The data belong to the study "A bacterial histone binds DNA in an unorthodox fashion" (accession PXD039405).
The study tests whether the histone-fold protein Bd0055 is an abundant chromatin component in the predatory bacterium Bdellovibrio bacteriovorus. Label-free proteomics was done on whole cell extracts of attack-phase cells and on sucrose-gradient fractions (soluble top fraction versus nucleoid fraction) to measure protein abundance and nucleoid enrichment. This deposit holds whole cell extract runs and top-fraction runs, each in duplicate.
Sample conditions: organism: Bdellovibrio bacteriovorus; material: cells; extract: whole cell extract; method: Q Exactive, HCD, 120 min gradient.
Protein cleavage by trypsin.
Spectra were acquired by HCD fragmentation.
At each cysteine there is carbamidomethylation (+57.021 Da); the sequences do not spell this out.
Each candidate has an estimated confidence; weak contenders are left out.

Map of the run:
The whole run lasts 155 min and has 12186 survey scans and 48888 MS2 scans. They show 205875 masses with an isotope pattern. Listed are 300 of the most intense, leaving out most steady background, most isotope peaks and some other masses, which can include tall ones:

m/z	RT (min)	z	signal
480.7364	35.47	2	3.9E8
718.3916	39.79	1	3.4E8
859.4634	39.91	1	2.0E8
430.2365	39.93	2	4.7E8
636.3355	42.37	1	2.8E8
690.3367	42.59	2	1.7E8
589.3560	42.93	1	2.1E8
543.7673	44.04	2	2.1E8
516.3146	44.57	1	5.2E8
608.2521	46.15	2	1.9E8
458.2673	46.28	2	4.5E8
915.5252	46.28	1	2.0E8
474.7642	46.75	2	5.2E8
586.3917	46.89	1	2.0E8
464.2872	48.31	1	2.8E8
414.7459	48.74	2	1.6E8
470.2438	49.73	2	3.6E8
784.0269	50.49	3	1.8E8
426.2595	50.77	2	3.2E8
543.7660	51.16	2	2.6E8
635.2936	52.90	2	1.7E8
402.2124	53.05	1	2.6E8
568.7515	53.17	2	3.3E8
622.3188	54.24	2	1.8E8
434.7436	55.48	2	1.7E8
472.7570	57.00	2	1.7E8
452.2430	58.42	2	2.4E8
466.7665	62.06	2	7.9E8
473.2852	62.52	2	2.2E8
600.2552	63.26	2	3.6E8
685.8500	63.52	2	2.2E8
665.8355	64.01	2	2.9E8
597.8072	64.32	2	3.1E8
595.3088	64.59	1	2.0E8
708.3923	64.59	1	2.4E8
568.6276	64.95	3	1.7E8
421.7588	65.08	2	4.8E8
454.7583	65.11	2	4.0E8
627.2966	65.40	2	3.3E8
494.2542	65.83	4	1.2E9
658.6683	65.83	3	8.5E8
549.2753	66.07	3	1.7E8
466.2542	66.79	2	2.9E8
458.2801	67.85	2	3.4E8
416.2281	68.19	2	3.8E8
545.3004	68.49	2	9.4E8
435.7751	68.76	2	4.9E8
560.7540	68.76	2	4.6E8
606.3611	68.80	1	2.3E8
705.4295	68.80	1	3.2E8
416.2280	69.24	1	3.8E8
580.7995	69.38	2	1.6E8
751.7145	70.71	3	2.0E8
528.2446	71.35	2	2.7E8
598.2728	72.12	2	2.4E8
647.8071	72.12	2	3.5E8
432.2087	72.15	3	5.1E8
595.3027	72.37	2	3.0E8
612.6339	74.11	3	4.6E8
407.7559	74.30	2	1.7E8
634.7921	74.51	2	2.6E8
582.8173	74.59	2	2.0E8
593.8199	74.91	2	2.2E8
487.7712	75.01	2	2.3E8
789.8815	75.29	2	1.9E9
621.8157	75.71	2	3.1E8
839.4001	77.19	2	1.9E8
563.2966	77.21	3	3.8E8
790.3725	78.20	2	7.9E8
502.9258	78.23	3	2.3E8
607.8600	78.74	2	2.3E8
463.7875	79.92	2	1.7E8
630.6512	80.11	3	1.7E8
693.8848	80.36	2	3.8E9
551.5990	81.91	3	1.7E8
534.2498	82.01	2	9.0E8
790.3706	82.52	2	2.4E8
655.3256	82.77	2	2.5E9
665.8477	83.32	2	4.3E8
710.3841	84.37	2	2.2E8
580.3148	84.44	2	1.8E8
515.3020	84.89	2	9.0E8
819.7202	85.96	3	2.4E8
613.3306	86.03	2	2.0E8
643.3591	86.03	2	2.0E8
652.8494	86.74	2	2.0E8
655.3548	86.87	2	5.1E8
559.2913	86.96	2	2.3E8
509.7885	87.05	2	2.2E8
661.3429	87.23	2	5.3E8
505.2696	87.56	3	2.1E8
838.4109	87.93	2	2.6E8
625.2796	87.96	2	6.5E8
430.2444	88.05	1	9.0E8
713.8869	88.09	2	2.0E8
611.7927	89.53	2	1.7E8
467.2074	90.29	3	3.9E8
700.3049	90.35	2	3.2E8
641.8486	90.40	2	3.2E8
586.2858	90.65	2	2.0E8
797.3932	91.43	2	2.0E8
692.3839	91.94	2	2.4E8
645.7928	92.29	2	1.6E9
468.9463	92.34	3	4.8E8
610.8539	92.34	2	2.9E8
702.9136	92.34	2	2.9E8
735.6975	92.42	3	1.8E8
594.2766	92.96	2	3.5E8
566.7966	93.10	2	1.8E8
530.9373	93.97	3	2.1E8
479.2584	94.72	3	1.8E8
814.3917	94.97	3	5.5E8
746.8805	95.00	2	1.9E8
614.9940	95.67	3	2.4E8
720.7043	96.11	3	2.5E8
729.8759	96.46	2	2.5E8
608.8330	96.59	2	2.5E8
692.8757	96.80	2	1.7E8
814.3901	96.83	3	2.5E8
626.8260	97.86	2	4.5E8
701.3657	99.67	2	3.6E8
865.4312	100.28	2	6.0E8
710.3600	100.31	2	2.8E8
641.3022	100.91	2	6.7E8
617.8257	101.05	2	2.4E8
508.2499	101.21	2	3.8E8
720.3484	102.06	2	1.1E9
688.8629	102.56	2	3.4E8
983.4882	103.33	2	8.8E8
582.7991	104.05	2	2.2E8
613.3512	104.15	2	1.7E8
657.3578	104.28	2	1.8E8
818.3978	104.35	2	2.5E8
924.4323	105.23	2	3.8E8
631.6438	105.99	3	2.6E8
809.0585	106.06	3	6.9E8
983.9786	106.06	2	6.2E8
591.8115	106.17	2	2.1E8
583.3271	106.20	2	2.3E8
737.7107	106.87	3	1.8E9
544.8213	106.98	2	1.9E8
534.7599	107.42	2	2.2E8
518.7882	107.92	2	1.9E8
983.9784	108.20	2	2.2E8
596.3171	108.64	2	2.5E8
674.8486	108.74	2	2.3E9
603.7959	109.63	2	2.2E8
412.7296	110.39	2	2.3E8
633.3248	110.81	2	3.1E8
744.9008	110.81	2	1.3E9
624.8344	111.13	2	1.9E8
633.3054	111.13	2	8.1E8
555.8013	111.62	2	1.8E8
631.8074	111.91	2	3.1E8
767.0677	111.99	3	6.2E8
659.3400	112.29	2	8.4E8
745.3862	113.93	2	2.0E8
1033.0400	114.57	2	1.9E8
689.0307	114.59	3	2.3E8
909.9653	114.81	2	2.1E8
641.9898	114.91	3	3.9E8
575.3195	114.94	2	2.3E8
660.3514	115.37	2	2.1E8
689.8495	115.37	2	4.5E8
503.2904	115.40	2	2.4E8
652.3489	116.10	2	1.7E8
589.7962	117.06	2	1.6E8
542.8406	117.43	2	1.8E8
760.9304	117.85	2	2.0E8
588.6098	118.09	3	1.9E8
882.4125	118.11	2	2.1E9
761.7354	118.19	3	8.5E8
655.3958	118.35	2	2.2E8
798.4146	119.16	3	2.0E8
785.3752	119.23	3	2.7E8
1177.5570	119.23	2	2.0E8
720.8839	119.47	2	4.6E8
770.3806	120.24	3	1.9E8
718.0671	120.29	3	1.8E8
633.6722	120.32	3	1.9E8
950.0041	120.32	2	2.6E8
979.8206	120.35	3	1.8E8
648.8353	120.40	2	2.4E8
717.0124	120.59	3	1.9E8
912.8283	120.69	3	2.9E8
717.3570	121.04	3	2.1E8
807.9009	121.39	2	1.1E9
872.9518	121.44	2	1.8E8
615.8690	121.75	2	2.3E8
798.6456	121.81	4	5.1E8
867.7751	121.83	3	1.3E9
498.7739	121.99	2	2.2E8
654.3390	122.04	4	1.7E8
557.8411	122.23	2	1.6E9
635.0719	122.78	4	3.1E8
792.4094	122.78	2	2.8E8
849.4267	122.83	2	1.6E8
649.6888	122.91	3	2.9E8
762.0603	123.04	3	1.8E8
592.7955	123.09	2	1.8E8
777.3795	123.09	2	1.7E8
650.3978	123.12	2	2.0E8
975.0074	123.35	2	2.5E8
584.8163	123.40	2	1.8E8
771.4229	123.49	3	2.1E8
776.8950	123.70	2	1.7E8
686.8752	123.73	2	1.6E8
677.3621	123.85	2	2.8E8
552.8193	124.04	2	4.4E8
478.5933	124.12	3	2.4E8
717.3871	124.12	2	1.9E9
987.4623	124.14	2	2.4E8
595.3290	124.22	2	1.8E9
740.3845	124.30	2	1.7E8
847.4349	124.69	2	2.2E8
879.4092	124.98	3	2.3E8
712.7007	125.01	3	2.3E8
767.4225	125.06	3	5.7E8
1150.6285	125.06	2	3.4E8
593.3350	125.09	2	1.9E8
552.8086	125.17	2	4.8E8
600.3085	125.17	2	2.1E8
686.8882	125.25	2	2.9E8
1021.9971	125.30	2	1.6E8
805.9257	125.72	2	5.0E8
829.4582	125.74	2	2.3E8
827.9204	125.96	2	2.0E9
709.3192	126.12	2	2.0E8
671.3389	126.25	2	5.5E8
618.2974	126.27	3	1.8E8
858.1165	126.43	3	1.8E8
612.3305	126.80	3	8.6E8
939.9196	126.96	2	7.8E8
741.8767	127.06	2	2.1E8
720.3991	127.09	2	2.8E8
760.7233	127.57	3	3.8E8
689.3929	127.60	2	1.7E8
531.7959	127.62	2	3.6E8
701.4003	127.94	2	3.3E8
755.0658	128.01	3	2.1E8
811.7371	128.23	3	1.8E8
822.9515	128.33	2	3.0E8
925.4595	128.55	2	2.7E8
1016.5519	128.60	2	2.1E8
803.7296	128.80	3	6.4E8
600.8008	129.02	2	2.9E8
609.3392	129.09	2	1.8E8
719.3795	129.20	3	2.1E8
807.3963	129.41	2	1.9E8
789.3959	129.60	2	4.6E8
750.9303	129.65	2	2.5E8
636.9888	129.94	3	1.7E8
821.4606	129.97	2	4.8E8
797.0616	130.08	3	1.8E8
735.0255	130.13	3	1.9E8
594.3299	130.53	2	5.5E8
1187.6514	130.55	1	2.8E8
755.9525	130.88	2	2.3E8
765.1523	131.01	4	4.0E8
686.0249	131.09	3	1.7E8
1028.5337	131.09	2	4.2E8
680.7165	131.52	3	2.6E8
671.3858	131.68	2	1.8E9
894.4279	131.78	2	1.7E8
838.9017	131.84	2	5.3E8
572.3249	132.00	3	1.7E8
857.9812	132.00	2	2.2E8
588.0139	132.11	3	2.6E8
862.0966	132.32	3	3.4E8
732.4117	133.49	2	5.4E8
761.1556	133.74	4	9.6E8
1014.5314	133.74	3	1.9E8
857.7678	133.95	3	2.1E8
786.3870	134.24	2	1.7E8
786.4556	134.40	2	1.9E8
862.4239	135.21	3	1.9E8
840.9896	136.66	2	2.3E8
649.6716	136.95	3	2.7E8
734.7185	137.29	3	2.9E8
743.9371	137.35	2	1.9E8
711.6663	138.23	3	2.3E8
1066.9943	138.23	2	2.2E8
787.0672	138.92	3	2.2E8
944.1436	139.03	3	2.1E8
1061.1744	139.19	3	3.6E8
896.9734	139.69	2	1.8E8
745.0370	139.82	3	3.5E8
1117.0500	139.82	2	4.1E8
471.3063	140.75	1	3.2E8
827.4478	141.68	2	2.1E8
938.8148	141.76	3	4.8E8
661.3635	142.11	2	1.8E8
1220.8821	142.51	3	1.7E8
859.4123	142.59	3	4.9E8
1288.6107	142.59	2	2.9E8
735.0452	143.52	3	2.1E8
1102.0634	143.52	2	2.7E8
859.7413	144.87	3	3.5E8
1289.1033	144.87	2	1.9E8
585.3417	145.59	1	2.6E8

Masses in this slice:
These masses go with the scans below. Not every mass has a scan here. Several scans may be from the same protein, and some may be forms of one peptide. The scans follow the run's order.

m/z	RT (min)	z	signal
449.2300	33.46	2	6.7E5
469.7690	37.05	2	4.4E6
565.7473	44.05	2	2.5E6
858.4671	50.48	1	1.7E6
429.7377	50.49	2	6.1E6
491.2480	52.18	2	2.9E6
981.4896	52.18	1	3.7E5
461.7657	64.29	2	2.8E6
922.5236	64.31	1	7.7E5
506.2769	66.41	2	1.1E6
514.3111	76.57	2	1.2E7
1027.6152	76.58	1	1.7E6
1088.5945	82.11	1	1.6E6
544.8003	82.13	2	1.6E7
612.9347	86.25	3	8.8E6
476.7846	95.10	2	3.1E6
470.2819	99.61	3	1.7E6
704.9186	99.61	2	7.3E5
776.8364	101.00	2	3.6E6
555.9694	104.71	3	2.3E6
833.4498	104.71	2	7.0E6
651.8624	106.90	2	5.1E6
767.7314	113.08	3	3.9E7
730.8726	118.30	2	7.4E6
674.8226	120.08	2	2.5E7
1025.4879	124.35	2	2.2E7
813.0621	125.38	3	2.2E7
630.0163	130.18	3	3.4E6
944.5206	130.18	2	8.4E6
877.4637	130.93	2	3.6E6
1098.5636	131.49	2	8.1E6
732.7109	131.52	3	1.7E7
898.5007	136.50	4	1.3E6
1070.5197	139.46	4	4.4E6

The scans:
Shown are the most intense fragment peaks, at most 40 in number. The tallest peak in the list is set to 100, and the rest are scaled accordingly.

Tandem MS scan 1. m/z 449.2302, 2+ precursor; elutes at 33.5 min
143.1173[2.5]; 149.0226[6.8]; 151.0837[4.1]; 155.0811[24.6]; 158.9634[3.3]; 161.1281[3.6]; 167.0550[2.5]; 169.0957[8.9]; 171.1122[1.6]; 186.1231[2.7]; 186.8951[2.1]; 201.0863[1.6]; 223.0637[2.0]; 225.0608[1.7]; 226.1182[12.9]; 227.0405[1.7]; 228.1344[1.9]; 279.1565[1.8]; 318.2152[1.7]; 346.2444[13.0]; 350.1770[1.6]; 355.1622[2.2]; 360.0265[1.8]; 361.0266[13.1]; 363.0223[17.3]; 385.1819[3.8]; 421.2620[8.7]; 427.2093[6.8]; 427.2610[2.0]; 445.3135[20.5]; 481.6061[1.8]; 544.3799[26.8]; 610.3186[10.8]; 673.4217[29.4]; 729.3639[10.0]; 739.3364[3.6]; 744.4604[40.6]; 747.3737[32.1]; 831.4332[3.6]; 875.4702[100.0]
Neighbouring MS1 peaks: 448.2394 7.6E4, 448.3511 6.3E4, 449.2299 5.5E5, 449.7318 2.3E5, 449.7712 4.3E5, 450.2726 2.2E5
Fragment ions: none
Candidate peptides: not identified

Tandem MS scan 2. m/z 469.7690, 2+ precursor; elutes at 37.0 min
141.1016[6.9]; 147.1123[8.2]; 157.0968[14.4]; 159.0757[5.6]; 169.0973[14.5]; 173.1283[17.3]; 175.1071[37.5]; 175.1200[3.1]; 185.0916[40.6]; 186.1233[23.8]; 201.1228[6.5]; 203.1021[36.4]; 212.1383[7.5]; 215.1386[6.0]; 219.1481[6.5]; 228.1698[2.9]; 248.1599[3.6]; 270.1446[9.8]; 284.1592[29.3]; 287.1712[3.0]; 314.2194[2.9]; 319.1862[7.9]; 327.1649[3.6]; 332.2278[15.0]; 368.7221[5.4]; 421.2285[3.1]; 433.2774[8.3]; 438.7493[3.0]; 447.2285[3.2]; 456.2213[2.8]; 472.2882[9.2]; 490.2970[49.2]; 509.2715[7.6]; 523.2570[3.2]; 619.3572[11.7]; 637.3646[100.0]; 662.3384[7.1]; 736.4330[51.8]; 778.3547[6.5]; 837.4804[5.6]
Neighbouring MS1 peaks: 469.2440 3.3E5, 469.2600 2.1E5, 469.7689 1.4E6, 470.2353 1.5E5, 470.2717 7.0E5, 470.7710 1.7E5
Fragment ions: y1+ +K = 147.1123, y5+ = 509.2715, y6+ +K = 637.3646, y6++ = 319.1862, y8+ +SI = 837.4804, b3-H2O+ = 284.1592
Candidate peptides:
  TSIKAAGYK | 60%

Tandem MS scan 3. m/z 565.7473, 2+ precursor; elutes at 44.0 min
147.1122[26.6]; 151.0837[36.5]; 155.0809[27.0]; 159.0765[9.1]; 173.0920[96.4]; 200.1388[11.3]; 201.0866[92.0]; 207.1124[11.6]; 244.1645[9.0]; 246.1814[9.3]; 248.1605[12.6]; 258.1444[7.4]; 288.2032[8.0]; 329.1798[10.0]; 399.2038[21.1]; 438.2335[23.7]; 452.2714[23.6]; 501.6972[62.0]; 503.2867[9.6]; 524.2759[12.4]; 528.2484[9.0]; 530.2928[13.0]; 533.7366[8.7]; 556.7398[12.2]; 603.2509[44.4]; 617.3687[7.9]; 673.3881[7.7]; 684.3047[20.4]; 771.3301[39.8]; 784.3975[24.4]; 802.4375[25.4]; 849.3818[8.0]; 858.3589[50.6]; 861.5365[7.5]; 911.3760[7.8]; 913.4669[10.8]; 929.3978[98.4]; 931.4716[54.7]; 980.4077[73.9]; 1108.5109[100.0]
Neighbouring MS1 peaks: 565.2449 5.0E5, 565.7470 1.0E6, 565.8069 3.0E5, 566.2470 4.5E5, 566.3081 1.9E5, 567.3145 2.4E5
Fragment ions: y1+ +K = 147.1122, y2+ +T = 248.1605, y4+ +FE = 524.2759, y5+ +C = 684.3047, y6+ +S = 771.3301, y7+ +S = 858.3589, y8+ +A = 929.3978, b2+ +AE = 201.0866, y8-H2O+ = 911.3760, a2+ = 173.0920, p-NH3++ = 556.7398, int. AS = 159.0765
Candidate peptides:
  AEASSCFETK with an M+1 precursor | 99%

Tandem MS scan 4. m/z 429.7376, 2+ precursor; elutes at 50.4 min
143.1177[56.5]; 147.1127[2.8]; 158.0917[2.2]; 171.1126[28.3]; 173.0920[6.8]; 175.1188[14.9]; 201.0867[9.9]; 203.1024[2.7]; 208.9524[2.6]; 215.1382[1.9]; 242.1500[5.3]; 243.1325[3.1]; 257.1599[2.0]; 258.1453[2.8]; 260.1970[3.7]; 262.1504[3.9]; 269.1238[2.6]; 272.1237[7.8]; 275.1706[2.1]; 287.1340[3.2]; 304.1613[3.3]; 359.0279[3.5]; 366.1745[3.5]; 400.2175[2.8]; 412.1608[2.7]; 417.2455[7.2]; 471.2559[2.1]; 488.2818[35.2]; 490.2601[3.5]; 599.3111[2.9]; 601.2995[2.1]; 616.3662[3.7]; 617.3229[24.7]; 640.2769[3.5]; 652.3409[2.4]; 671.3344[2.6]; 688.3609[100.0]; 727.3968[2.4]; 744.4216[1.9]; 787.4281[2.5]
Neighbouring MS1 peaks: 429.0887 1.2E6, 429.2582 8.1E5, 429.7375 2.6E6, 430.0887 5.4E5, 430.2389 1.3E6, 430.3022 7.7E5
Fragment ions: y1+ +R = 175.1188, y2+ +E = 304.1613, y3+ +L = 417.2455, y4+ +A = 488.2818, y5+ +E = 617.3229, y6+ +A = 688.3609, y7+ +V = 787.4281, b2+ +AV = 171.1126, b3+ +A = 242.1500, y1-NH3+ = 158.0917, y2-NH3+ = 287.1340, y3-NH3+ = 400.2175, y4-NH3+ = 471.2559, y5-H2O+ = 599.3111, y6-NH3+ = 671.3344, a2+ = 143.1177, int. AE-CO = 173.0920, int. AE = 201.0867, int. LE-CO = 215.1382, int. LE = 243.1325, int. AEA = 272.1237
Candidate peptides:
  AVAEALER | 99%

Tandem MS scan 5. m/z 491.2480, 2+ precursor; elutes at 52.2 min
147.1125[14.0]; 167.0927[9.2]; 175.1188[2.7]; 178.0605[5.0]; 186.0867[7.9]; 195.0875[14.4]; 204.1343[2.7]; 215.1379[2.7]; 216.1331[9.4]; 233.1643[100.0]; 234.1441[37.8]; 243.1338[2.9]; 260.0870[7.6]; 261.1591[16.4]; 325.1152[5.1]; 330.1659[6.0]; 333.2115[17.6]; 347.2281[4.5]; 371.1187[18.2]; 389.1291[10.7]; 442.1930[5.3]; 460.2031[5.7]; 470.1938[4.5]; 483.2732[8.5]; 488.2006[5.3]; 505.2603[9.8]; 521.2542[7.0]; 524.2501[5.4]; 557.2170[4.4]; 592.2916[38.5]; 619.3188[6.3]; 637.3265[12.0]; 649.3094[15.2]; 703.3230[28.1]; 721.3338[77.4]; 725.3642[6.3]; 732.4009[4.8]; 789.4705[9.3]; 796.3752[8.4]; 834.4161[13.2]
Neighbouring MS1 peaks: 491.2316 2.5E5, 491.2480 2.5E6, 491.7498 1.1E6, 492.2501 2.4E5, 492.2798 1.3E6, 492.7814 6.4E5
Fragment ions: y1+ +K = 147.1125, y2+ +S = 234.1441, y3+ +V = 333.2115, y5+ +GD = 505.2603, y6+ +S = 592.2916, y7+ +E = 721.3338, y8+ +I = 834.4161, b2+ +FI = 261.1591, y2-H2O+ = 216.1331, y7-H2O+ = 703.3230, a2+ = 233.1643, int. IE-CO = 215.1379, int. IE = 243.1338, int. SGD = 260.0870, int. IES = 330.1659, int. ESGD = 389.1291
Candidate peptides:
  FIESGDVSK | 99%

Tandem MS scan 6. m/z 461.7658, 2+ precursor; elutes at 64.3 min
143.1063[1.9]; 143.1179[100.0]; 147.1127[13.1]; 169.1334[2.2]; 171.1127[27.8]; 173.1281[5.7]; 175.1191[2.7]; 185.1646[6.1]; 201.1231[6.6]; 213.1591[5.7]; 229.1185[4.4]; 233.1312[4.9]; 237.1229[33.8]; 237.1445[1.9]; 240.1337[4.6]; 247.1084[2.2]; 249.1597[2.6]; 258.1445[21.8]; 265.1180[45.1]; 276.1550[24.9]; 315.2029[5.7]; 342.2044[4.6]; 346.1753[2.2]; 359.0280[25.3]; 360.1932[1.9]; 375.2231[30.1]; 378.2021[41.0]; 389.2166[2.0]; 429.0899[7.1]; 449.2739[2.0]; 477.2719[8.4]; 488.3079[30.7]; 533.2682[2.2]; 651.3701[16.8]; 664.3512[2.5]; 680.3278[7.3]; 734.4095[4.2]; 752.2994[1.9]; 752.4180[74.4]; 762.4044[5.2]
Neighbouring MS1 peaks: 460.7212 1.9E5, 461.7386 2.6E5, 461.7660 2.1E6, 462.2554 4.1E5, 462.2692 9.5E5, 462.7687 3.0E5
Fragment ions: y1+ +K = 147.1127, y2+ +E = 276.1550, y3+ +V = 375.2231, y4+ +L = 488.3079, y5+ +Y = 651.3701, y6+ +T = 752.4180, b2+ +AV = 171.1127, y2-H2O+ = 258.1445, y6-H2O+ = 734.4095, a2+ = 143.1179, int. VT-CO = 173.1281, int. LV-CO = 185.1646, int. VT = 201.1231, int. LV = 213.1591, int. VE = 229.1185, int. TY-CO = 237.1229, int. TY-H2O = 247.1084, int. TY = 265.1180, int. LVE = 342.2044, int. TYL-H2O = 360.1932, int. TYL = 378.2021, int. VTYL = 477.2719
Candidate peptides:
  AVTYLVEK | 99%

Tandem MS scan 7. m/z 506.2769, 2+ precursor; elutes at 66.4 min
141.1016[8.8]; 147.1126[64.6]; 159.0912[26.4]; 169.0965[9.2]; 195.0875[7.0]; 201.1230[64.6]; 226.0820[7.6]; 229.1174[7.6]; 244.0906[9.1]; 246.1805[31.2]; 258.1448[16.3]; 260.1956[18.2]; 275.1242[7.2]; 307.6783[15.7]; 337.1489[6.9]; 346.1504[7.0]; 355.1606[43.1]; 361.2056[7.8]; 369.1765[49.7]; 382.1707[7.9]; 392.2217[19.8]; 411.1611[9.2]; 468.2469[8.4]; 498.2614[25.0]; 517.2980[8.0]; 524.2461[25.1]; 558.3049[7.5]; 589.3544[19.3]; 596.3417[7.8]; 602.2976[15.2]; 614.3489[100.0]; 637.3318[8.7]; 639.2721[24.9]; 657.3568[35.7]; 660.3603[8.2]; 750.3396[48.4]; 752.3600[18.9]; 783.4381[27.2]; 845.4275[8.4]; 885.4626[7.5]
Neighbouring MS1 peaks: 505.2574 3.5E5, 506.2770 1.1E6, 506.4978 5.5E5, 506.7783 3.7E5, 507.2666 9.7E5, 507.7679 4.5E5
Fragment ions: y1+ +K = 147.1126, y2+ +L = 260.1956, y5+ +TDI = 589.3544, y7+ +GH = 783.4381, y7++ = 392.2217, b2+ +DL = 229.1174, b5+ +GHT = 524.2461, b6+ +D = 639.2721, b7+ +I = 752.3600, a2+ = 201.1230, a3+ = 258.1448, int. GHTD = 411.1611
Candidate peptides:
  DLGHTDILK | 99%

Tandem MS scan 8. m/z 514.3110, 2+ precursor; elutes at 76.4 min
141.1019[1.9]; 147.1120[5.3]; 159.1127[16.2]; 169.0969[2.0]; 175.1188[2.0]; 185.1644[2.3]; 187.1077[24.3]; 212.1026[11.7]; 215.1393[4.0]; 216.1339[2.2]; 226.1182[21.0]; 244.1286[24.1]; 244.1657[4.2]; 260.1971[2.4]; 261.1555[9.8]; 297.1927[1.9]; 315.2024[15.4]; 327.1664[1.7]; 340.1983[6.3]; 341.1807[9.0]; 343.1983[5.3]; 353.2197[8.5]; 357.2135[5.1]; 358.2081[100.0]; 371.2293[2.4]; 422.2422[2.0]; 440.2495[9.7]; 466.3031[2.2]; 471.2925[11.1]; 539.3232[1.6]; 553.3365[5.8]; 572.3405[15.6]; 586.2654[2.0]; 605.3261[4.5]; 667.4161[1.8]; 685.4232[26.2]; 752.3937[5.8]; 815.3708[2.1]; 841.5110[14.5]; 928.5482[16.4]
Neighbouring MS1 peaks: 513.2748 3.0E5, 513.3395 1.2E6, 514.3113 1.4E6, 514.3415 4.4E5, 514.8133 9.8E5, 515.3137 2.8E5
Fragment ions: y1+ +K = 147.1120, y2+ +N = 261.1555, y3+ +P = 358.2081, y4+ +I = 471.2925, y5+ +T = 572.3405, y6+ +L = 685.4232, y8+ +GV = 841.5110, y9+ +S = 928.5482, b2+ +VS = 187.1077, b3+ +G = 244.1286, b4+ +V = 343.1983, y3-H2O+ = 340.1983, y3-NH3+ = 341.1807, y6-H2O+ = 667.4161, b2-H2O+ = 169.0969, b3-H2O+ = 226.1182, b6-H2O+ = 539.3232, a2+ = 159.1127, a3+ = 216.1339, a4+ = 315.2024, int. PN = 212.1026, int. LT = 215.1393, int. SGVL = 357.2135, int. GVLT = 371.2293
Candidate peptides:
  VSGVLTIPNK | 99%

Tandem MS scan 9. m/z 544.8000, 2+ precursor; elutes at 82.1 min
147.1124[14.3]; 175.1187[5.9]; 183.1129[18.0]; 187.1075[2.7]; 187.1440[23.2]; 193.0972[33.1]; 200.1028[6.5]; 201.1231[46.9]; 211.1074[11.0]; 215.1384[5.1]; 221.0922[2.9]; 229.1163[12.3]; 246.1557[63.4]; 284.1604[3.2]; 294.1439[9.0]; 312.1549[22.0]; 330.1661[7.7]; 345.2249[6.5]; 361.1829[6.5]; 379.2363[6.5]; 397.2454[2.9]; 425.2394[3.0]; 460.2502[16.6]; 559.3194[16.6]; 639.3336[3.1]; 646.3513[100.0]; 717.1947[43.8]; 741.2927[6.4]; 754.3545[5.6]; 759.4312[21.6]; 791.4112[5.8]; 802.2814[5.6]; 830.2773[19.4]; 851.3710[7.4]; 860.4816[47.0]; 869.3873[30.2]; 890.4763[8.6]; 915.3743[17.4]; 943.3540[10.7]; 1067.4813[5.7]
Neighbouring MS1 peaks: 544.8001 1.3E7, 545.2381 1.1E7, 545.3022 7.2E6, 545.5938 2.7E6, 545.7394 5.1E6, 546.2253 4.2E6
Fragment ions: y1+ +R = 175.1187, y2+ +A = 246.1557, y3+ +D = 361.1829, y4+ +V = 460.2502, y5+ +V = 559.3194, y6+ +S = 646.3513, y7+ +I = 759.4312, y8+ +T = 860.4816, b2+ +EV = 229.1163, b3+ +T = 330.1661, b2-H2O+ = 211.1074, b3-H2O+ = 312.1549, b4-H2O+ = 425.2394, a2+ = 201.1231, int. SV = 187.1075, int. TI-CO = 187.1440, int. TI = 215.1384
Candidate peptides:
  EVTISVVDAR | 99%

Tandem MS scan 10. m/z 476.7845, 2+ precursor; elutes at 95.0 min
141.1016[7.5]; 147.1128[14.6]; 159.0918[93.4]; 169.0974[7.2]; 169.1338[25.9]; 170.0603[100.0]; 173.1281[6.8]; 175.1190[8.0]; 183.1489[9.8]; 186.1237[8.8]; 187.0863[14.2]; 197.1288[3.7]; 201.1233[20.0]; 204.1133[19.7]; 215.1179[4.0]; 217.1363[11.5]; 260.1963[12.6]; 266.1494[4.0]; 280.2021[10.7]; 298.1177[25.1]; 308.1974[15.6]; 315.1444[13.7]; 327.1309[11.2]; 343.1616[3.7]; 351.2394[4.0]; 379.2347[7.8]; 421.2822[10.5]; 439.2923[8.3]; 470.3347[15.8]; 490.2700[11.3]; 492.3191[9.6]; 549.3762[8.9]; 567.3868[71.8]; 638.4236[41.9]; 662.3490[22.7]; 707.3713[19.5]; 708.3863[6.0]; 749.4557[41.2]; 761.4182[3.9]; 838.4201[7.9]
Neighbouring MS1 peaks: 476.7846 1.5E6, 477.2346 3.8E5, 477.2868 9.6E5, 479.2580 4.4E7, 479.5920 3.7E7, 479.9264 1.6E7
Fragment ions: y1+ +K = 147.1128, y2+ +L = 260.1963, y4+ +PI = 470.3347, y5+ +P = 567.3868, y6+ +A = 638.4236, b2+ +WQ = 315.1444, y7-NH3+ = 749.4557, b2-NH3+ = 298.1177, int. AP-CO = 141.1016, int. AP = 169.0974, int. APP = 266.1494, int. PPI = 308.1974, int. APPI = 379.2347, int. PPIL = 421.2822, immonium W = 159.0918
Candidate peptides:
  WQAPPILK | 99%

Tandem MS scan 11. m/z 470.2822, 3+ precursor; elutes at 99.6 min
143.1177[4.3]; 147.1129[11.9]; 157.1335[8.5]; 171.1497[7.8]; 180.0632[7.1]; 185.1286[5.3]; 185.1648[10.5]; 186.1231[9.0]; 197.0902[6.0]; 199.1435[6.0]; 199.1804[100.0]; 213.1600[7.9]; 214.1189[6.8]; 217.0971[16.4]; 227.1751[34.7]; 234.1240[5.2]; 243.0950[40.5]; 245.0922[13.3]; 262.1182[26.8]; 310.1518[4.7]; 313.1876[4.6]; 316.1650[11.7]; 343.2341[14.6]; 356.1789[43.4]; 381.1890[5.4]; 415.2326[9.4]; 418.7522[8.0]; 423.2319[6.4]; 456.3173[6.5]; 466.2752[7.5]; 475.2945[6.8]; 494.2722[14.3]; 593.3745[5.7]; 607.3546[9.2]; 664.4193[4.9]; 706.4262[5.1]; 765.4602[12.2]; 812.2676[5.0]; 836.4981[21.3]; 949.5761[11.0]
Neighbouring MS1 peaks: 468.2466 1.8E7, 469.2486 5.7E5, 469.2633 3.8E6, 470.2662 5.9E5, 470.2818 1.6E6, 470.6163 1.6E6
Fragment ions: y1+ +K = 147.1129, y3+ +PV = 343.2341, y4+ +L = 456.3173, y5+ +H = 593.3745, y6+ +A = 664.4193, y7+ +T = 765.4602, y8+ +A = 836.4981, y8++ = 418.7522, y9+ +L = 949.5761, y9++ = 475.2945, b2+ +FN = 262.1182, b2-NH3+ = 245.0922, a2+ = 234.1240, int. TAH = 310.1518, int. NVV = 313.1876, int. ATAH = 381.1890, int. TAHL = 423.2319
Candidate peptides:
  FNVVLATAHLPVK | 99%

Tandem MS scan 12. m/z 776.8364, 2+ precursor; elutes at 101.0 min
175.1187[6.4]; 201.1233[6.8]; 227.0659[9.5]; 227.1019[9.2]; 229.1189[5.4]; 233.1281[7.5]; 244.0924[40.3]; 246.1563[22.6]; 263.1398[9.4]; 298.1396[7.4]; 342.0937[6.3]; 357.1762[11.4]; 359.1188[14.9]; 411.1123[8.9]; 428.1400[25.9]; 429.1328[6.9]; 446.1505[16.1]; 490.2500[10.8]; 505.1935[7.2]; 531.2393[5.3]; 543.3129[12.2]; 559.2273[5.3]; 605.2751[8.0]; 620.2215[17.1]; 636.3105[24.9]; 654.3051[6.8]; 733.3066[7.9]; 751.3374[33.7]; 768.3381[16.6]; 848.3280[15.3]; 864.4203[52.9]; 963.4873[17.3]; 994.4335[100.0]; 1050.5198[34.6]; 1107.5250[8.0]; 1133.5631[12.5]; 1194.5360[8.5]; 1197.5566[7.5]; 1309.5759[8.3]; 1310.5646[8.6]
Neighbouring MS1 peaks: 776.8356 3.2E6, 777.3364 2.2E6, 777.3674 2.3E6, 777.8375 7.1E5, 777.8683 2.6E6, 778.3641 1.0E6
Fragment ions: y4+ = 490.2500, y5+ +D = 605.2751, y6+ +Y = 768.3381, y8+ +PE = 994.4335, y9+ +L = 1107.5250, y11+ +DS = 1309.5759, b2+ +DQ = 244.0924, b3+ +D = 359.1188, b4+ +S = 446.1505, b2-NH3+ = 227.0659, b3-NH3+ = 342.0937, b4-H2O+ = 428.1400, int. SL = 201.1233, int. PE = 227.1019, int. DL = 229.1189, int. PEYD = 505.1935, int. PEYDD = 620.2215, int. PEYDDL = 733.3066
Candidate peptides:
  DQDSLPEYDDLDK | 99%

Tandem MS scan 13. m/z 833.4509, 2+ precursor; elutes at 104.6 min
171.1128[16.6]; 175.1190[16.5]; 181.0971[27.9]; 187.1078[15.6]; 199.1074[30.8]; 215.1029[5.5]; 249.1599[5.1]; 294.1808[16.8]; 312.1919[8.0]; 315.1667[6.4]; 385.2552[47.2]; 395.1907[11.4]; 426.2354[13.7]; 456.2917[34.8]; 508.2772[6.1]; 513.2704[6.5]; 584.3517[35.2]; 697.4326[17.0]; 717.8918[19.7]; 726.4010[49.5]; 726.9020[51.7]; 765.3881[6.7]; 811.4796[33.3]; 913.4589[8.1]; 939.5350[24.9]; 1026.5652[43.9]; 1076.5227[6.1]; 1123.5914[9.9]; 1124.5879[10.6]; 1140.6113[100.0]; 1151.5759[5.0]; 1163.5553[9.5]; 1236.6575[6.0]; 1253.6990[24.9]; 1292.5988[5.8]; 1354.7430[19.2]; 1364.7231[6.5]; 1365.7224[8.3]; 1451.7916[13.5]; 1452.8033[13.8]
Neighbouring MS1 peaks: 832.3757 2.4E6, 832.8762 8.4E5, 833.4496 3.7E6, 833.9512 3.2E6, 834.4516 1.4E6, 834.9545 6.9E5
Fragment ions: y1+ +R = 175.1190, y3+ +PL = 385.2552, y4+ +A = 456.2917, y5+ +Q = 584.3517, y6+ +I = 697.4326, y7+ +N = 811.4796, y8+ +Q = 939.5350, y9+ +S = 1026.5652, y10+ +N = 1140.6113, y11+ +I = 1253.6990, y12+ +T = 1354.7430, y13+ +P = 1451.7916, y13++ = 726.4010, b2+ +DV = 215.1029, y10-NH3+ = 1123.5914, y11-NH3+ = 1236.6575, y13-NH3++ = 717.8918, b4-H2O+ = 395.1907, b5-H2O+ = 508.2772, a2+ = 187.1078, int. PT-CO = 171.1128, int. PT-H2O = 181.0971, int. PT = 199.1074, int. PTI-H2O = 294.1808, int. PTI = 312.1919, int. INS = 315.1667, int. PTIN = 426.2354, y13++ isotope = 726.9020, y10-NH3+ isotope = 1124.5879, y13+ isotope = 1452.8033
Candidate peptides:
  DVPTINSQNIQAPLR | 99%

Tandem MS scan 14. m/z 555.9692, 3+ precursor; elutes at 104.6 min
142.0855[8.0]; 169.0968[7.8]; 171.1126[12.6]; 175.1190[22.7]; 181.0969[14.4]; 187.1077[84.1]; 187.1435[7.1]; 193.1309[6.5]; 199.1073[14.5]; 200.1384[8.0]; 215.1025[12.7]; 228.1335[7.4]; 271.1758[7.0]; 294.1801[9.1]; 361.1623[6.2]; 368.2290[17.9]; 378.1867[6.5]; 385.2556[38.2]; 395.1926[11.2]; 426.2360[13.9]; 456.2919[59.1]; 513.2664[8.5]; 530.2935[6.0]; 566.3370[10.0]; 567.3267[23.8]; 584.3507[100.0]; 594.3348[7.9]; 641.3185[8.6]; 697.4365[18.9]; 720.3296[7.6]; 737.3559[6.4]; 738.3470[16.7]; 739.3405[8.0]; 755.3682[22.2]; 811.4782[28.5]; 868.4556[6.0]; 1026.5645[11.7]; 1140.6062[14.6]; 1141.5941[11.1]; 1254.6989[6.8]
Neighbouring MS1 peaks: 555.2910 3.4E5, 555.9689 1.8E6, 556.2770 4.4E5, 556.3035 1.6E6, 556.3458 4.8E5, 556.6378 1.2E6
Same neutral mass as scan 13, at another charge and at about the same time. Recurring here: that scan's y1+, y3+, y4+, y5+, y6+, y7+, y9+ and y10+.
Fragment ions: y1+ +R = 175.1190, y3+ +PL = 385.2556, y3++ = 193.1309, y4+ +A = 456.2919, y5+ +Q = 584.3507, y6+ +I = 697.4365, y7+ +N = 811.4782, y9+ +SQ = 1026.5645, y10+ +N = 1140.6062, b2+ +DV = 215.1025, y2-NH3+ = 271.1758, y3-NH3+ = 368.2290, y5-NH3+ = 567.3267, b4-H2O+ = 395.1926, a2+ = 187.1077, int. AP = 169.0968, int. PT-CO = 171.1126, int. PT-H2O = 181.0969, int. PT = 199.1073, int. IN-CO = 200.1384, int. IN = 228.1335, int. PTIN = 426.2360, int. PTINS = 513.2664
Candidate peptides:
  DVPTINSQNIQAPLR | 99%

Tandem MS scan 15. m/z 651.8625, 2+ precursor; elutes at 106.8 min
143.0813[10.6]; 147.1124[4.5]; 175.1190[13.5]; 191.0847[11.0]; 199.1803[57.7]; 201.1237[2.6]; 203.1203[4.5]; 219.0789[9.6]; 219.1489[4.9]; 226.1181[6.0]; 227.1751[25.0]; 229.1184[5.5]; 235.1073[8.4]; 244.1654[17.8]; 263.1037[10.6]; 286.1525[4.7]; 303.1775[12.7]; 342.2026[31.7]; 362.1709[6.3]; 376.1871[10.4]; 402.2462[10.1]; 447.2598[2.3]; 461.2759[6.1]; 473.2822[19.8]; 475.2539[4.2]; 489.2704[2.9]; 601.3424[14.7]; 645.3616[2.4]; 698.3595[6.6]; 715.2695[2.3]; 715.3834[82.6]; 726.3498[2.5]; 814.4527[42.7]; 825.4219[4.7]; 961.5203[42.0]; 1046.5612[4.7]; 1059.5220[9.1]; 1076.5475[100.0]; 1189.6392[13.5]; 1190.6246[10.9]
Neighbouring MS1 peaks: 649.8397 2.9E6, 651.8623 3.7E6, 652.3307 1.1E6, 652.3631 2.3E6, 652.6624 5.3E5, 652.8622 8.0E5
Fragment ions: y1+ +R = 175.1190, y2+ +Q = 303.1775, y3+ +V = 402.2462, y4+ +A = 473.2822, y5+ +Q = 601.3424, y6+ +N = 715.3834, y7+ +V = 814.4527, y8+ +F = 961.5203, y9+ +D = 1076.5475, y10+ +L = 1189.6392, b2+ +IL = 227.1751, b3+ +D = 342.2026, b4+ +F = 489.2704, y2-NH3+ = 286.1525, y6-NH3+ = 698.3595, y9-NH3+ = 1059.5220, a2+ = 199.1803, a4+ = 461.2759, int. LD-CO = 201.1237, int. LD = 229.1184, int. DF-CO = 235.1073, int. DF = 263.1037, int. DFV = 362.1709, int. LDF = 376.1871, int. LDFV = 475.2539
Candidate peptides:
  ILDFVNQAVQR | 99%

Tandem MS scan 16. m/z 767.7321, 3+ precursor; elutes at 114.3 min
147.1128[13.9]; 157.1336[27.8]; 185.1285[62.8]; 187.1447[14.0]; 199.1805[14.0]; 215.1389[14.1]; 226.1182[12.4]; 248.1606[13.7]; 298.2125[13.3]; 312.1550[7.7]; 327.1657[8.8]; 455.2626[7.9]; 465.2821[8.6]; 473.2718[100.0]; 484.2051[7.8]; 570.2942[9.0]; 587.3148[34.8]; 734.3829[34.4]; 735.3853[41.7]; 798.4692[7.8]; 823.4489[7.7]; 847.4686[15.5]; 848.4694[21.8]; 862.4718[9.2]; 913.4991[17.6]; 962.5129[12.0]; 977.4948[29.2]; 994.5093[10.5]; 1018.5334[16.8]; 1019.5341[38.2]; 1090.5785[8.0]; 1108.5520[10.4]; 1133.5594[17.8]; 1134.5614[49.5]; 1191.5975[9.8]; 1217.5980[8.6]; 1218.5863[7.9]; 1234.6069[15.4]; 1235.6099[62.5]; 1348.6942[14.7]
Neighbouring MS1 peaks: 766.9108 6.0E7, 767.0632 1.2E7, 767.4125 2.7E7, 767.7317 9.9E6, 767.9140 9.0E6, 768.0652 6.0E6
Fragment ions: none
Candidate peptides: unassigned
Some peaks fit a peptide that may have been co-isolated: IITHPNFNGNTLDNDIM[+15.9949]LIK, charge 3, m/z 767.06; its peaks: y1+ = 147.1128, b4+ = 465.2821, b7+ = 823.4489, y7+ = 862.4718, y8+ = 977.4948, b9+ = 994.5093, y9+ = 1090.5785, b10+ = 1108.5520

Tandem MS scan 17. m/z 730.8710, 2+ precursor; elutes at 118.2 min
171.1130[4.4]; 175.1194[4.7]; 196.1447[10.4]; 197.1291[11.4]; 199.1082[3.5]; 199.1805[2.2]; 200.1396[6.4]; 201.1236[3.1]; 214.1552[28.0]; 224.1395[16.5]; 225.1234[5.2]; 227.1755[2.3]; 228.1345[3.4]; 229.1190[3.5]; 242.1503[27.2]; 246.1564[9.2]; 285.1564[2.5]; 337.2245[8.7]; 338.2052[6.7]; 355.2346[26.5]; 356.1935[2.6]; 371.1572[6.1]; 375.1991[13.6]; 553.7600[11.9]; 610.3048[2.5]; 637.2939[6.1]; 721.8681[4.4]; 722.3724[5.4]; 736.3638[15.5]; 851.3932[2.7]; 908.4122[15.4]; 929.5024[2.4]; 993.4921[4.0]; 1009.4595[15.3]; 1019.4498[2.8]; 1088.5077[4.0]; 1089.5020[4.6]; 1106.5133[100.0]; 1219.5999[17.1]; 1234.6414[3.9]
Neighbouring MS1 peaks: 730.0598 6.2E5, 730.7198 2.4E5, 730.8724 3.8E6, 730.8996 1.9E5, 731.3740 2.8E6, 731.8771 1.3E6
Fragment ions: y1+ +R = 175.1194, y2+ +A = 246.1564, y3+ +E = 375.1991, y5+ +FD = 637.2939, y6+ +V = 736.3638, y7+ +D = 851.3932, y8+ +G = 908.4122, y9+ +T = 1009.4595, y10+ +P = 1106.5133, y10++ = 553.7600, y11+ +L = 1219.5999, y11++ = 610.3048, b2+ +QL = 242.1503, b3+ +L = 355.2346, y10-H2O+ = 1088.5077, b2-H2O+ = 224.1395, b2-NH3+ = 225.1234, b3-H2O+ = 337.2245, b3-NH3+ = 338.2052, a2+ = 214.1552, p-H2O++ = 721.8681, int. PT-CO = 171.1130, int. PT = 199.1082, int. LL-CO = 199.1805, int. LL = 227.1755, int. PTGD = 371.1572, p-H2O++ isotope = 722.3724, y10-H2O+ isotope = 1089.5020
Candidate peptides:
  QLLPTGDVFDEAR | 99%

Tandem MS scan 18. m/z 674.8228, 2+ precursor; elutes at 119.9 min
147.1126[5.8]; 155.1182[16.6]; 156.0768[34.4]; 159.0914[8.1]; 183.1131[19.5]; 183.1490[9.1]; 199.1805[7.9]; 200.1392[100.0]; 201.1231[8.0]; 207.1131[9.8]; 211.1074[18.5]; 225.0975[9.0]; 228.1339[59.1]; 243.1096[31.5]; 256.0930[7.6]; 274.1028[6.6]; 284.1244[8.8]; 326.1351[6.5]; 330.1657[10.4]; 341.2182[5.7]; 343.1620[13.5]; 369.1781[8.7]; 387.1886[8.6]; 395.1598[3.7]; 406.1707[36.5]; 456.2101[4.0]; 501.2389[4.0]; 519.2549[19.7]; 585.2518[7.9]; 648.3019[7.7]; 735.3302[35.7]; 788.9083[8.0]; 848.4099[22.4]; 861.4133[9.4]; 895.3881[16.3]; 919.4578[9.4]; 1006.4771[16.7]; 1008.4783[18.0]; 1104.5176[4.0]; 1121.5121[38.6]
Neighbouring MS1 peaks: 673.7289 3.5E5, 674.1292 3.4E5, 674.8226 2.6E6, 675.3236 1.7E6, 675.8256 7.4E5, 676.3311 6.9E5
Fragment ions: y1+ +H = 156.0768, y2+ +S = 243.1096, y3+ +Y = 406.1707, y4+ +I = 519.2549, y5+ +E = 648.3019, y6+ +S = 735.3302, y7+ +L = 848.4099, y8+ +A = 919.4578, y9+ +S = 1006.4771, y10+ +D = 1121.5121, b2+ +NL = 228.1339, b3+ +D = 343.1620, b5+ +SA = 501.2389, y2-H2O+ = 225.0975, b2-NH3+ = 211.1074, b3-NH3+ = 326.1351, a2+ = 200.1392, int. LS-H2O = 183.1131, int. LS = 201.1231, int. DSA-H2O = 256.0930, int. DSA = 274.1028, int. LSE = 330.1657, int. LDSA = 387.1886
Candidate peptides:
  NLDSALSEIYSH | 99%

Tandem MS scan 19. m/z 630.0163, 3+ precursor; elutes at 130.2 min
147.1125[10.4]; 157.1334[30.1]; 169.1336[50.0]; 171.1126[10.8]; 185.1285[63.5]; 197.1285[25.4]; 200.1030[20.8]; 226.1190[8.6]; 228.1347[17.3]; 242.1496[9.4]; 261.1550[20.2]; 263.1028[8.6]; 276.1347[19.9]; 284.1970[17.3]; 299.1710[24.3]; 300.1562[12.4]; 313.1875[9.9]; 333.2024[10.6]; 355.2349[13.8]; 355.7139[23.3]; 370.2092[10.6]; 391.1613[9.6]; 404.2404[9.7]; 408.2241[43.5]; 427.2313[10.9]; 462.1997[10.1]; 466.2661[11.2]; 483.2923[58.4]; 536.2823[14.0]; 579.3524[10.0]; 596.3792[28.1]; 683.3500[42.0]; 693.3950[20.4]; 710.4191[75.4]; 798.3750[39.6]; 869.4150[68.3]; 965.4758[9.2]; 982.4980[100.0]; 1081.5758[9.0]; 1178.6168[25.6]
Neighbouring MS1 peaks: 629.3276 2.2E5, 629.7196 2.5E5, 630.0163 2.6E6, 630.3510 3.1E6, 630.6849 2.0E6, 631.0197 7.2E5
Fragment ions: y1+ +K = 147.1125, y2+ +N = 261.1550, y3+ +F = 408.2241, y4+ +Q = 536.2823, y5+ +F = 683.3500, y6+ +D = 798.3750, y7+ +A = 869.4150, y8+ +L = 982.4980, y9+ +V = 1081.5758, y10+ +P = 1178.6168, b2+ +IA = 185.1285, b3+ +V = 284.1970, b4+ +A = 355.2349, b5+ +Q = 483.2923, b6+ +I = 596.3792, b7+ +N = 710.4191, y8-NH3+ = 965.4758, b5-NH3+ = 466.2661, b6-NH3+ = 579.3524, b7-NH3+ = 693.3950, a2+ = 157.1334, int. PV-CO = 169.1336, int. AV = 171.1126, int. PV = 197.1285, int. AQ = 200.1030, int. IN = 228.1347, int. QI = 242.1496, int. DF = 263.1028, int. FQ = 276.1347, int. VAQ = 299.1710, int. LAD = 300.1562, int. AQI = 313.1875, int. AVAQ = 370.2092, int. DFQ = 391.1613, int. AQIN = 427.2313, int. ADFQ = 462.1997
Candidate peptides:
  IAVAQINPVLADFQFNK | 99%

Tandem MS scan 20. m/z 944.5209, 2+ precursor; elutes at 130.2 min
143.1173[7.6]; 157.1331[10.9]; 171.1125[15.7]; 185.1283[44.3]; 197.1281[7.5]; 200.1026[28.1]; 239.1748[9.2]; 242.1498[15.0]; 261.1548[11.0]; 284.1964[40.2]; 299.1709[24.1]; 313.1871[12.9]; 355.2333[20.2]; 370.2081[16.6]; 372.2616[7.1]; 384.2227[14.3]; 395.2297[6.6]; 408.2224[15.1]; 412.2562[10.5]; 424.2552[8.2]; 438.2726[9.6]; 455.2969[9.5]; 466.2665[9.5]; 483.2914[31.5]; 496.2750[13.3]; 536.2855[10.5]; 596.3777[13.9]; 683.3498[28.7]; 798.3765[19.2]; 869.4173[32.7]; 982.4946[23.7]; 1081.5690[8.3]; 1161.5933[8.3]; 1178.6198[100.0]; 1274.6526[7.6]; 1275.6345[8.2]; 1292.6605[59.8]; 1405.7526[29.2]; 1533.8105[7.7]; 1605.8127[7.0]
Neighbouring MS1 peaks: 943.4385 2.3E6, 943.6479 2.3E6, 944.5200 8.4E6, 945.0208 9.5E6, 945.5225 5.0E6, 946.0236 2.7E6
The same neutral mass as scan 19, in a different charge state and at about the same time. Shared peaks include scan 19's y3+, y4+, y5+, y6+, y7+, y8+, y9+ and y10+.
Fragment ions: y2+ +NK = 261.1548, y3+ +F = 408.2224, y4+ +Q = 536.2855, y5+ +F = 683.3498, y6+ +D = 798.3765, y7+ +A = 869.4173, y8+ +L = 982.4946, y9+ +V = 1081.5690, y10+ +P = 1178.6198, y11+ +N = 1292.6605, y12+ +I = 1405.7526, y13+ +Q = 1533.8105, b2+ +IA = 185.1283, b3+ +V = 284.1964, b4+ +A = 355.2333, b5+ +Q = 483.2914, b6+ +I = 596.3777, y10-NH3+ = 1161.5933, y11-H2O+ = 1274.6526, y11-NH3+ = 1275.6345, b5-NH3+ = 466.2665, a2+ = 157.1331, a5+ = 455.2969, int. AV-CO = 143.1173, int. AV = 171.1125, int. PV = 197.1281, int. AQ = 200.1026, int. QI = 242.1498, int. VAQ = 299.1709, int. AQI = 313.1871, int. AVAQ = 370.2081, int. VAQI = 412.2562, int. INPV = 424.2552, int. PVLAD = 496.2750
Candidate peptides:
  IAVAQINPVLADFQFNK | 99%

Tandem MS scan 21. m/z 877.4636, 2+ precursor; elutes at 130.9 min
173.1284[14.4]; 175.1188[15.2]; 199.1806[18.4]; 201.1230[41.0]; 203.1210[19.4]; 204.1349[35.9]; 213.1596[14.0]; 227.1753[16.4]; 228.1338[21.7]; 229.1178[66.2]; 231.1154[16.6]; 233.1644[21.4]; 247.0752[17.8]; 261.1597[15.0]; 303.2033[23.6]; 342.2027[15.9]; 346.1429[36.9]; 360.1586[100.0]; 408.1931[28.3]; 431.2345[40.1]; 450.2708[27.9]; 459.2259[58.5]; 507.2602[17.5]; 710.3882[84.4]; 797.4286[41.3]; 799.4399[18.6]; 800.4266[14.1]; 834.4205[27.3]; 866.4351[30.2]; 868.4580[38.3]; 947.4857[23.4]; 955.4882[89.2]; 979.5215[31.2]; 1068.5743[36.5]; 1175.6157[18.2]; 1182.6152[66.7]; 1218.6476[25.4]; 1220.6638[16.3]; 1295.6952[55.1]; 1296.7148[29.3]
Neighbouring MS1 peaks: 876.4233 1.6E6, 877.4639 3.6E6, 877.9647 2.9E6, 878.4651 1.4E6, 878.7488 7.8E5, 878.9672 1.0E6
Fragment ions: y2+ +GK = 204.1349, y3+ +V = 303.2033, y4+ +F = 450.2708, y6+ +PY = 710.3882, y8+ +AS = 868.4580, y9+ +S = 955.4882, y10+ +L = 1068.5743, y11+ +N = 1182.6152, y12+ +I = 1295.6952, b2+ +ID = 229.1178, b3+ +M = 360.1586, b4+ +V = 459.2259, b7+ +INL = 799.4399, a2+ = 201.1230, a4+ = 431.2345, int. MV-CO = 203.1210, int. VI = 213.1596, int. IN = 228.1338, int. MV = 231.1154, int. DM = 247.0752, int. DMV = 346.1429, int. PYF = 408.1931, int. PYFV = 507.2602
Candidate peptides:
  IDMVINLSASPYFVGK | 99%

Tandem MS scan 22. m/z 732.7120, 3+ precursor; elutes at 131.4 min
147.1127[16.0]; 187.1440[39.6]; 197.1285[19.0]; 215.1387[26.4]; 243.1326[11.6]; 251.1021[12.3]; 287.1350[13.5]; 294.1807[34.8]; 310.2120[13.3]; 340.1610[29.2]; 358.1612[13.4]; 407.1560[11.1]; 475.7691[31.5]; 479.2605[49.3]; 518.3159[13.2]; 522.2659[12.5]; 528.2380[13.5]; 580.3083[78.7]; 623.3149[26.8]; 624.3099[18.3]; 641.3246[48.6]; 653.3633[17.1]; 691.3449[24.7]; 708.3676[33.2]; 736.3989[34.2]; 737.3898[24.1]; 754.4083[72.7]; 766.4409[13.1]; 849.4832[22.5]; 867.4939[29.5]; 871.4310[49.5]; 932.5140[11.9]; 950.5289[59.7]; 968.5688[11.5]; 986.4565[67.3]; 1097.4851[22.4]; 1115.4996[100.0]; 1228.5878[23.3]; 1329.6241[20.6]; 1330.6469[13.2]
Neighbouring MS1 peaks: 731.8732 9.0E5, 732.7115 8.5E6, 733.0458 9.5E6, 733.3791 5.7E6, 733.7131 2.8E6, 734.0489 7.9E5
Fragment ions: y1+ +K = 147.1127, y2+ +F = 294.1807, y4+ +GQ = 479.2605, y5+ +T = 580.3083, y6+ +Q = 708.3676, y7+ +Y = 871.4310, y8+ +D = 986.4565, y9+ +E = 1115.4996, y10+ +I = 1228.5878, y11+ +T = 1329.6241, b6+ = 528.2380, b7+ +L = 641.3246, b8+ +L = 754.4083, b9+ +L = 867.4939, y6-NH3+ = 691.3449, y9-H2O+ = 1097.4851, b7-H2O+ = 623.3149, b8-H2O+ = 736.3989, b9-H2O+ = 849.4832, b10-H2O+ = 950.5289, int. LT-CO = 187.1440, int. LT-H2O = 197.1285, int. LT = 215.1387, int. IE = 243.1326, int. QTG = 287.1350, int. PGAN = 340.1610, int. IED = 358.1612, int. DYQ = 407.1560
Candidate peptides:
  TPGANSLLLTIEDYQTGQFK | 99%

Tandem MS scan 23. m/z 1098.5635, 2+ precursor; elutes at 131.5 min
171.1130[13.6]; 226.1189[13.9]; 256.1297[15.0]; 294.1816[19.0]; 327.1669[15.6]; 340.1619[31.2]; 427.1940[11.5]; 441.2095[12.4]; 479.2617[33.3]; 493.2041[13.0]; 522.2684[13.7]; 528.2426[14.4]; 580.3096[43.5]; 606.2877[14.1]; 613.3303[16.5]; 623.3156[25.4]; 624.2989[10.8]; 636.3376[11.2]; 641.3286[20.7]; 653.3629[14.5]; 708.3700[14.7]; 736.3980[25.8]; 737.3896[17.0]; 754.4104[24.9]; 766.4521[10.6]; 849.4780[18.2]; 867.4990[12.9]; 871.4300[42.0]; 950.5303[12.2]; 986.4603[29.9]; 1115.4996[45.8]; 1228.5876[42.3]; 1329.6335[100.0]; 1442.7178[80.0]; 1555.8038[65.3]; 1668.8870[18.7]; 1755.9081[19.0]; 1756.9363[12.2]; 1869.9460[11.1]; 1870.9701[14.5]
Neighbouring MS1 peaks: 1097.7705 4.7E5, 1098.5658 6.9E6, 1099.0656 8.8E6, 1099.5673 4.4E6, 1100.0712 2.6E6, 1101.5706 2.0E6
The same neutral mass as scan 22, at another charge and at about the same time. Shared peaks include scan 22's y4+, y5+, y6+, y7+, y8+, y9+, y10+ and y11+.
Fragment ions: y2+ +FK = 294.1816, y4+ +GQ = 479.2617, y5+ +T = 580.3096, y6+ +Q = 708.3700, y7+ +Y = 871.4300, y8+ +D = 986.4603, y9+ +E = 1115.4996, y10+ +I = 1228.5876, y11+ +T = 1329.6335, y12+ +L = 1442.7178, y13+ +L = 1555.8038, y14+ +L = 1668.8870, y15+ +S = 1755.9081, y16+ +N = 1869.9460, b3+ +TPG = 256.1297, b4+ +A = 327.1669, b5+ +N = 441.2095, b6+ +S = 528.2426, b7+ +L = 641.3286, b8+ +L = 754.4104, b9+ +L = 867.4990, y10-NH3++ = 606.2877, b7-H2O+ = 623.3156, b7-NH3+ = 624.2989, b8-H2O+ = 736.3980, b8-NH3+ = 737.3896, b9-H2O+ = 849.4780, b10-H2O+ = 950.5303, a2+ = 171.1130, a7+ = 613.3303, int. PGA = 226.1189, int. PGAN = 340.1619, int. PGANS = 427.1940
Candidate peptides:
  TPGANSLLLTIEDYQTGQFK | 99%

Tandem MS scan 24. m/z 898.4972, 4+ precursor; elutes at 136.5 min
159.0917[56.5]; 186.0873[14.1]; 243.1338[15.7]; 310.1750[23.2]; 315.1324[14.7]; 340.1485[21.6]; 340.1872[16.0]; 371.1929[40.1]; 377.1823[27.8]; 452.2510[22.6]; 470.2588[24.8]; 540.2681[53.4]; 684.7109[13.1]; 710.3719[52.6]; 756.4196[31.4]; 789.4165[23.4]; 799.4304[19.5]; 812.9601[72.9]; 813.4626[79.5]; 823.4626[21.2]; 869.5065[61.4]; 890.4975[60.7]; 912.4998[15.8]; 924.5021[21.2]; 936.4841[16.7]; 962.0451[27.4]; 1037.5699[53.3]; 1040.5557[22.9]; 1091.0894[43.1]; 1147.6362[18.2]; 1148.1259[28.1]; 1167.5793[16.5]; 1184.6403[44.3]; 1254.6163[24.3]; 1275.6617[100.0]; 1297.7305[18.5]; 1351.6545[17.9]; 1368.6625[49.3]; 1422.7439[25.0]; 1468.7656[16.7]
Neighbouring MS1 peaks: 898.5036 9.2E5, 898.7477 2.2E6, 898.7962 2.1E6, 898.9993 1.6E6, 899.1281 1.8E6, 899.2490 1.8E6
Fragment ions: y4+ = 452.2510, y8+ = 890.4975, y9+ +F = 1037.5699, y10+ +F = 1184.6403, y11+ +L = 1297.7305, b16++ = 756.4196, b17++ +L = 812.9601, b18++ +I = 869.5065, b20++ +GQ = 962.0451, b21+++ +E = 684.7109, b22++ +E = 1091.0894, b23++ +L = 1147.6362, int. GQE = 315.1324, int. PEL = 340.1872, int. EAGL = 371.1929, b17++ isotope = 813.4626
Candidate peptides:
  KPIGVLGLNPHAGEAGLIGQEELLFFPELVSFAK | 90%

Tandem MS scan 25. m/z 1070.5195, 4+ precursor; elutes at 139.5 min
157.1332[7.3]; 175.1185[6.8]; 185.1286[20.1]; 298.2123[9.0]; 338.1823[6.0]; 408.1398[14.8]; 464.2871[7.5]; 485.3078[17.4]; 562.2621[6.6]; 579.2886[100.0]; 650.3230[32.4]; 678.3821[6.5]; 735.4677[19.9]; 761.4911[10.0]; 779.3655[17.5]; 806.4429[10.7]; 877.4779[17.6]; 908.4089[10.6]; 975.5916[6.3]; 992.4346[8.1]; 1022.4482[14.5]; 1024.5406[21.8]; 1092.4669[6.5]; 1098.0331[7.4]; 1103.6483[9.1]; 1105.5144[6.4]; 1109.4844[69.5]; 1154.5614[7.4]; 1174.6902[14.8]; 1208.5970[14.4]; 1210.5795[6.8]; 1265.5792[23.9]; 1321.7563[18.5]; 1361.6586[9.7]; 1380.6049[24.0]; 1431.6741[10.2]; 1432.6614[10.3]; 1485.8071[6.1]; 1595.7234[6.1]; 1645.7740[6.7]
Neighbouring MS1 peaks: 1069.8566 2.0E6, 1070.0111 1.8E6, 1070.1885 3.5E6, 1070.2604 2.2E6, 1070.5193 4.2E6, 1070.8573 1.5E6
Fragment ions: none
Candidate peptides: no reliable match

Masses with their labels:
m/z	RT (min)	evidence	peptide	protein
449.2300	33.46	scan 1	unknown	-
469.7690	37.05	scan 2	TSIKAAGYK (uncertain)	a variant or close relative of pdxA, if the peptide is right
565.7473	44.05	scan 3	AEASSCFETK with an M+1 precursor	Lipoprotein (Q6MN20)
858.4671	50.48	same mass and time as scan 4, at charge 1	AVAEALER	Lipoprotein (Q6MN20)
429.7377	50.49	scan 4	AVAEALER	Lipoprotein (Q6MN20)
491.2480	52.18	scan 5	FIESGDVSK	nadE
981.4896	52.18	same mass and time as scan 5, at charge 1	FIESGDVSK	nadE
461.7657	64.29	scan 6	AVTYLVEK	nadE
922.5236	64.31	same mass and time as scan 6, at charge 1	AVTYLVEK	nadE
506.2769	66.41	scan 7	DLGHTDILK	pdxA
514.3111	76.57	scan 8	VSGVLTIPNK	Lipoprotein (Q6MN20)
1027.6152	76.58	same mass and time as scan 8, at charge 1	VSGVLTIPNK	Lipoprotein (Q6MN20)
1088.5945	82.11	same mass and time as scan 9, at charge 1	EVTISVVDAR	Lipoprotein (Q6MN20)
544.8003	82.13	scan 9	EVTISVVDAR	Lipoprotein (Q6MN20)
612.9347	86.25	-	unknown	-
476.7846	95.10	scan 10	WQAPPILK	nadE
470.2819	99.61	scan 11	FNVVLATAHLPVK	pdxA
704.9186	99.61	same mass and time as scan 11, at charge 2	FNVVLATAHLPVK	pdxA
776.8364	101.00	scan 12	DQDSLPEYDDLDK	nadE
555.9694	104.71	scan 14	DVPTINSQNIQAPLR	Lipoprotein (Q6MN20)
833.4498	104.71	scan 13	DVPTINSQNIQAPLR	Lipoprotein (Q6MN20)
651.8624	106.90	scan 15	ILDFVNQAVQR	nadE
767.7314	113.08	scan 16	unknown	-
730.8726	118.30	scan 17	QLLPTGDVFDEAR	nadE
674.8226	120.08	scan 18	NLDSALSEIYSH	Lipoprotein (Q6MN20)
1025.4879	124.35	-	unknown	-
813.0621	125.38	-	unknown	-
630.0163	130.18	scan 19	IAVAQINPVLADFQFNK	nadE
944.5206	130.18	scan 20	IAVAQINPVLADFQFNK	nadE
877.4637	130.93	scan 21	IDMVINLSASPYFVGK	nadE
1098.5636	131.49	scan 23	TPGANSLLLTIEDYQTGQFK	Lipoprotein (Q6MN20)
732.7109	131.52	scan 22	TPGANSLLLTIEDYQTGQFK	Lipoprotein (Q6MN20)
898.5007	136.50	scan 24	KPIGVLGLNPHAGEAGLIGQEELLFFPELVSFAK	pdxA
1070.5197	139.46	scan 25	unknown	-

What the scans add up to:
- Scans 3, 4, 8, 9, 13, 14, 18, 22 and 23: 7 peptides of Lipoprotein (Bd1443, Q6MN20). These scans cover residues 28-42, 48-57, 75-82, 89-108, 114-123, 128-137 and 162-173 of its 173 residues.
- Scans 5, 6, 10, 12, 15, 17, 19, 20 and 21: 8 peptides of Glutamine-dependent NAD(+) synthetase (nadE, Q6MGT5). These scans cover residues 3-19, 22-32, 114-135, 178-193, 468-488 and 512-519 of its 540 residues.
- Scans 7, 11 and 24: 3 peptides of Pyridoxal phosphate biosynthetic protein (pdxA, Q3V7R5). These scans cover residues 120-128, 145-157 and 189-222 of its 316 residues. Scan 2 may belong here too.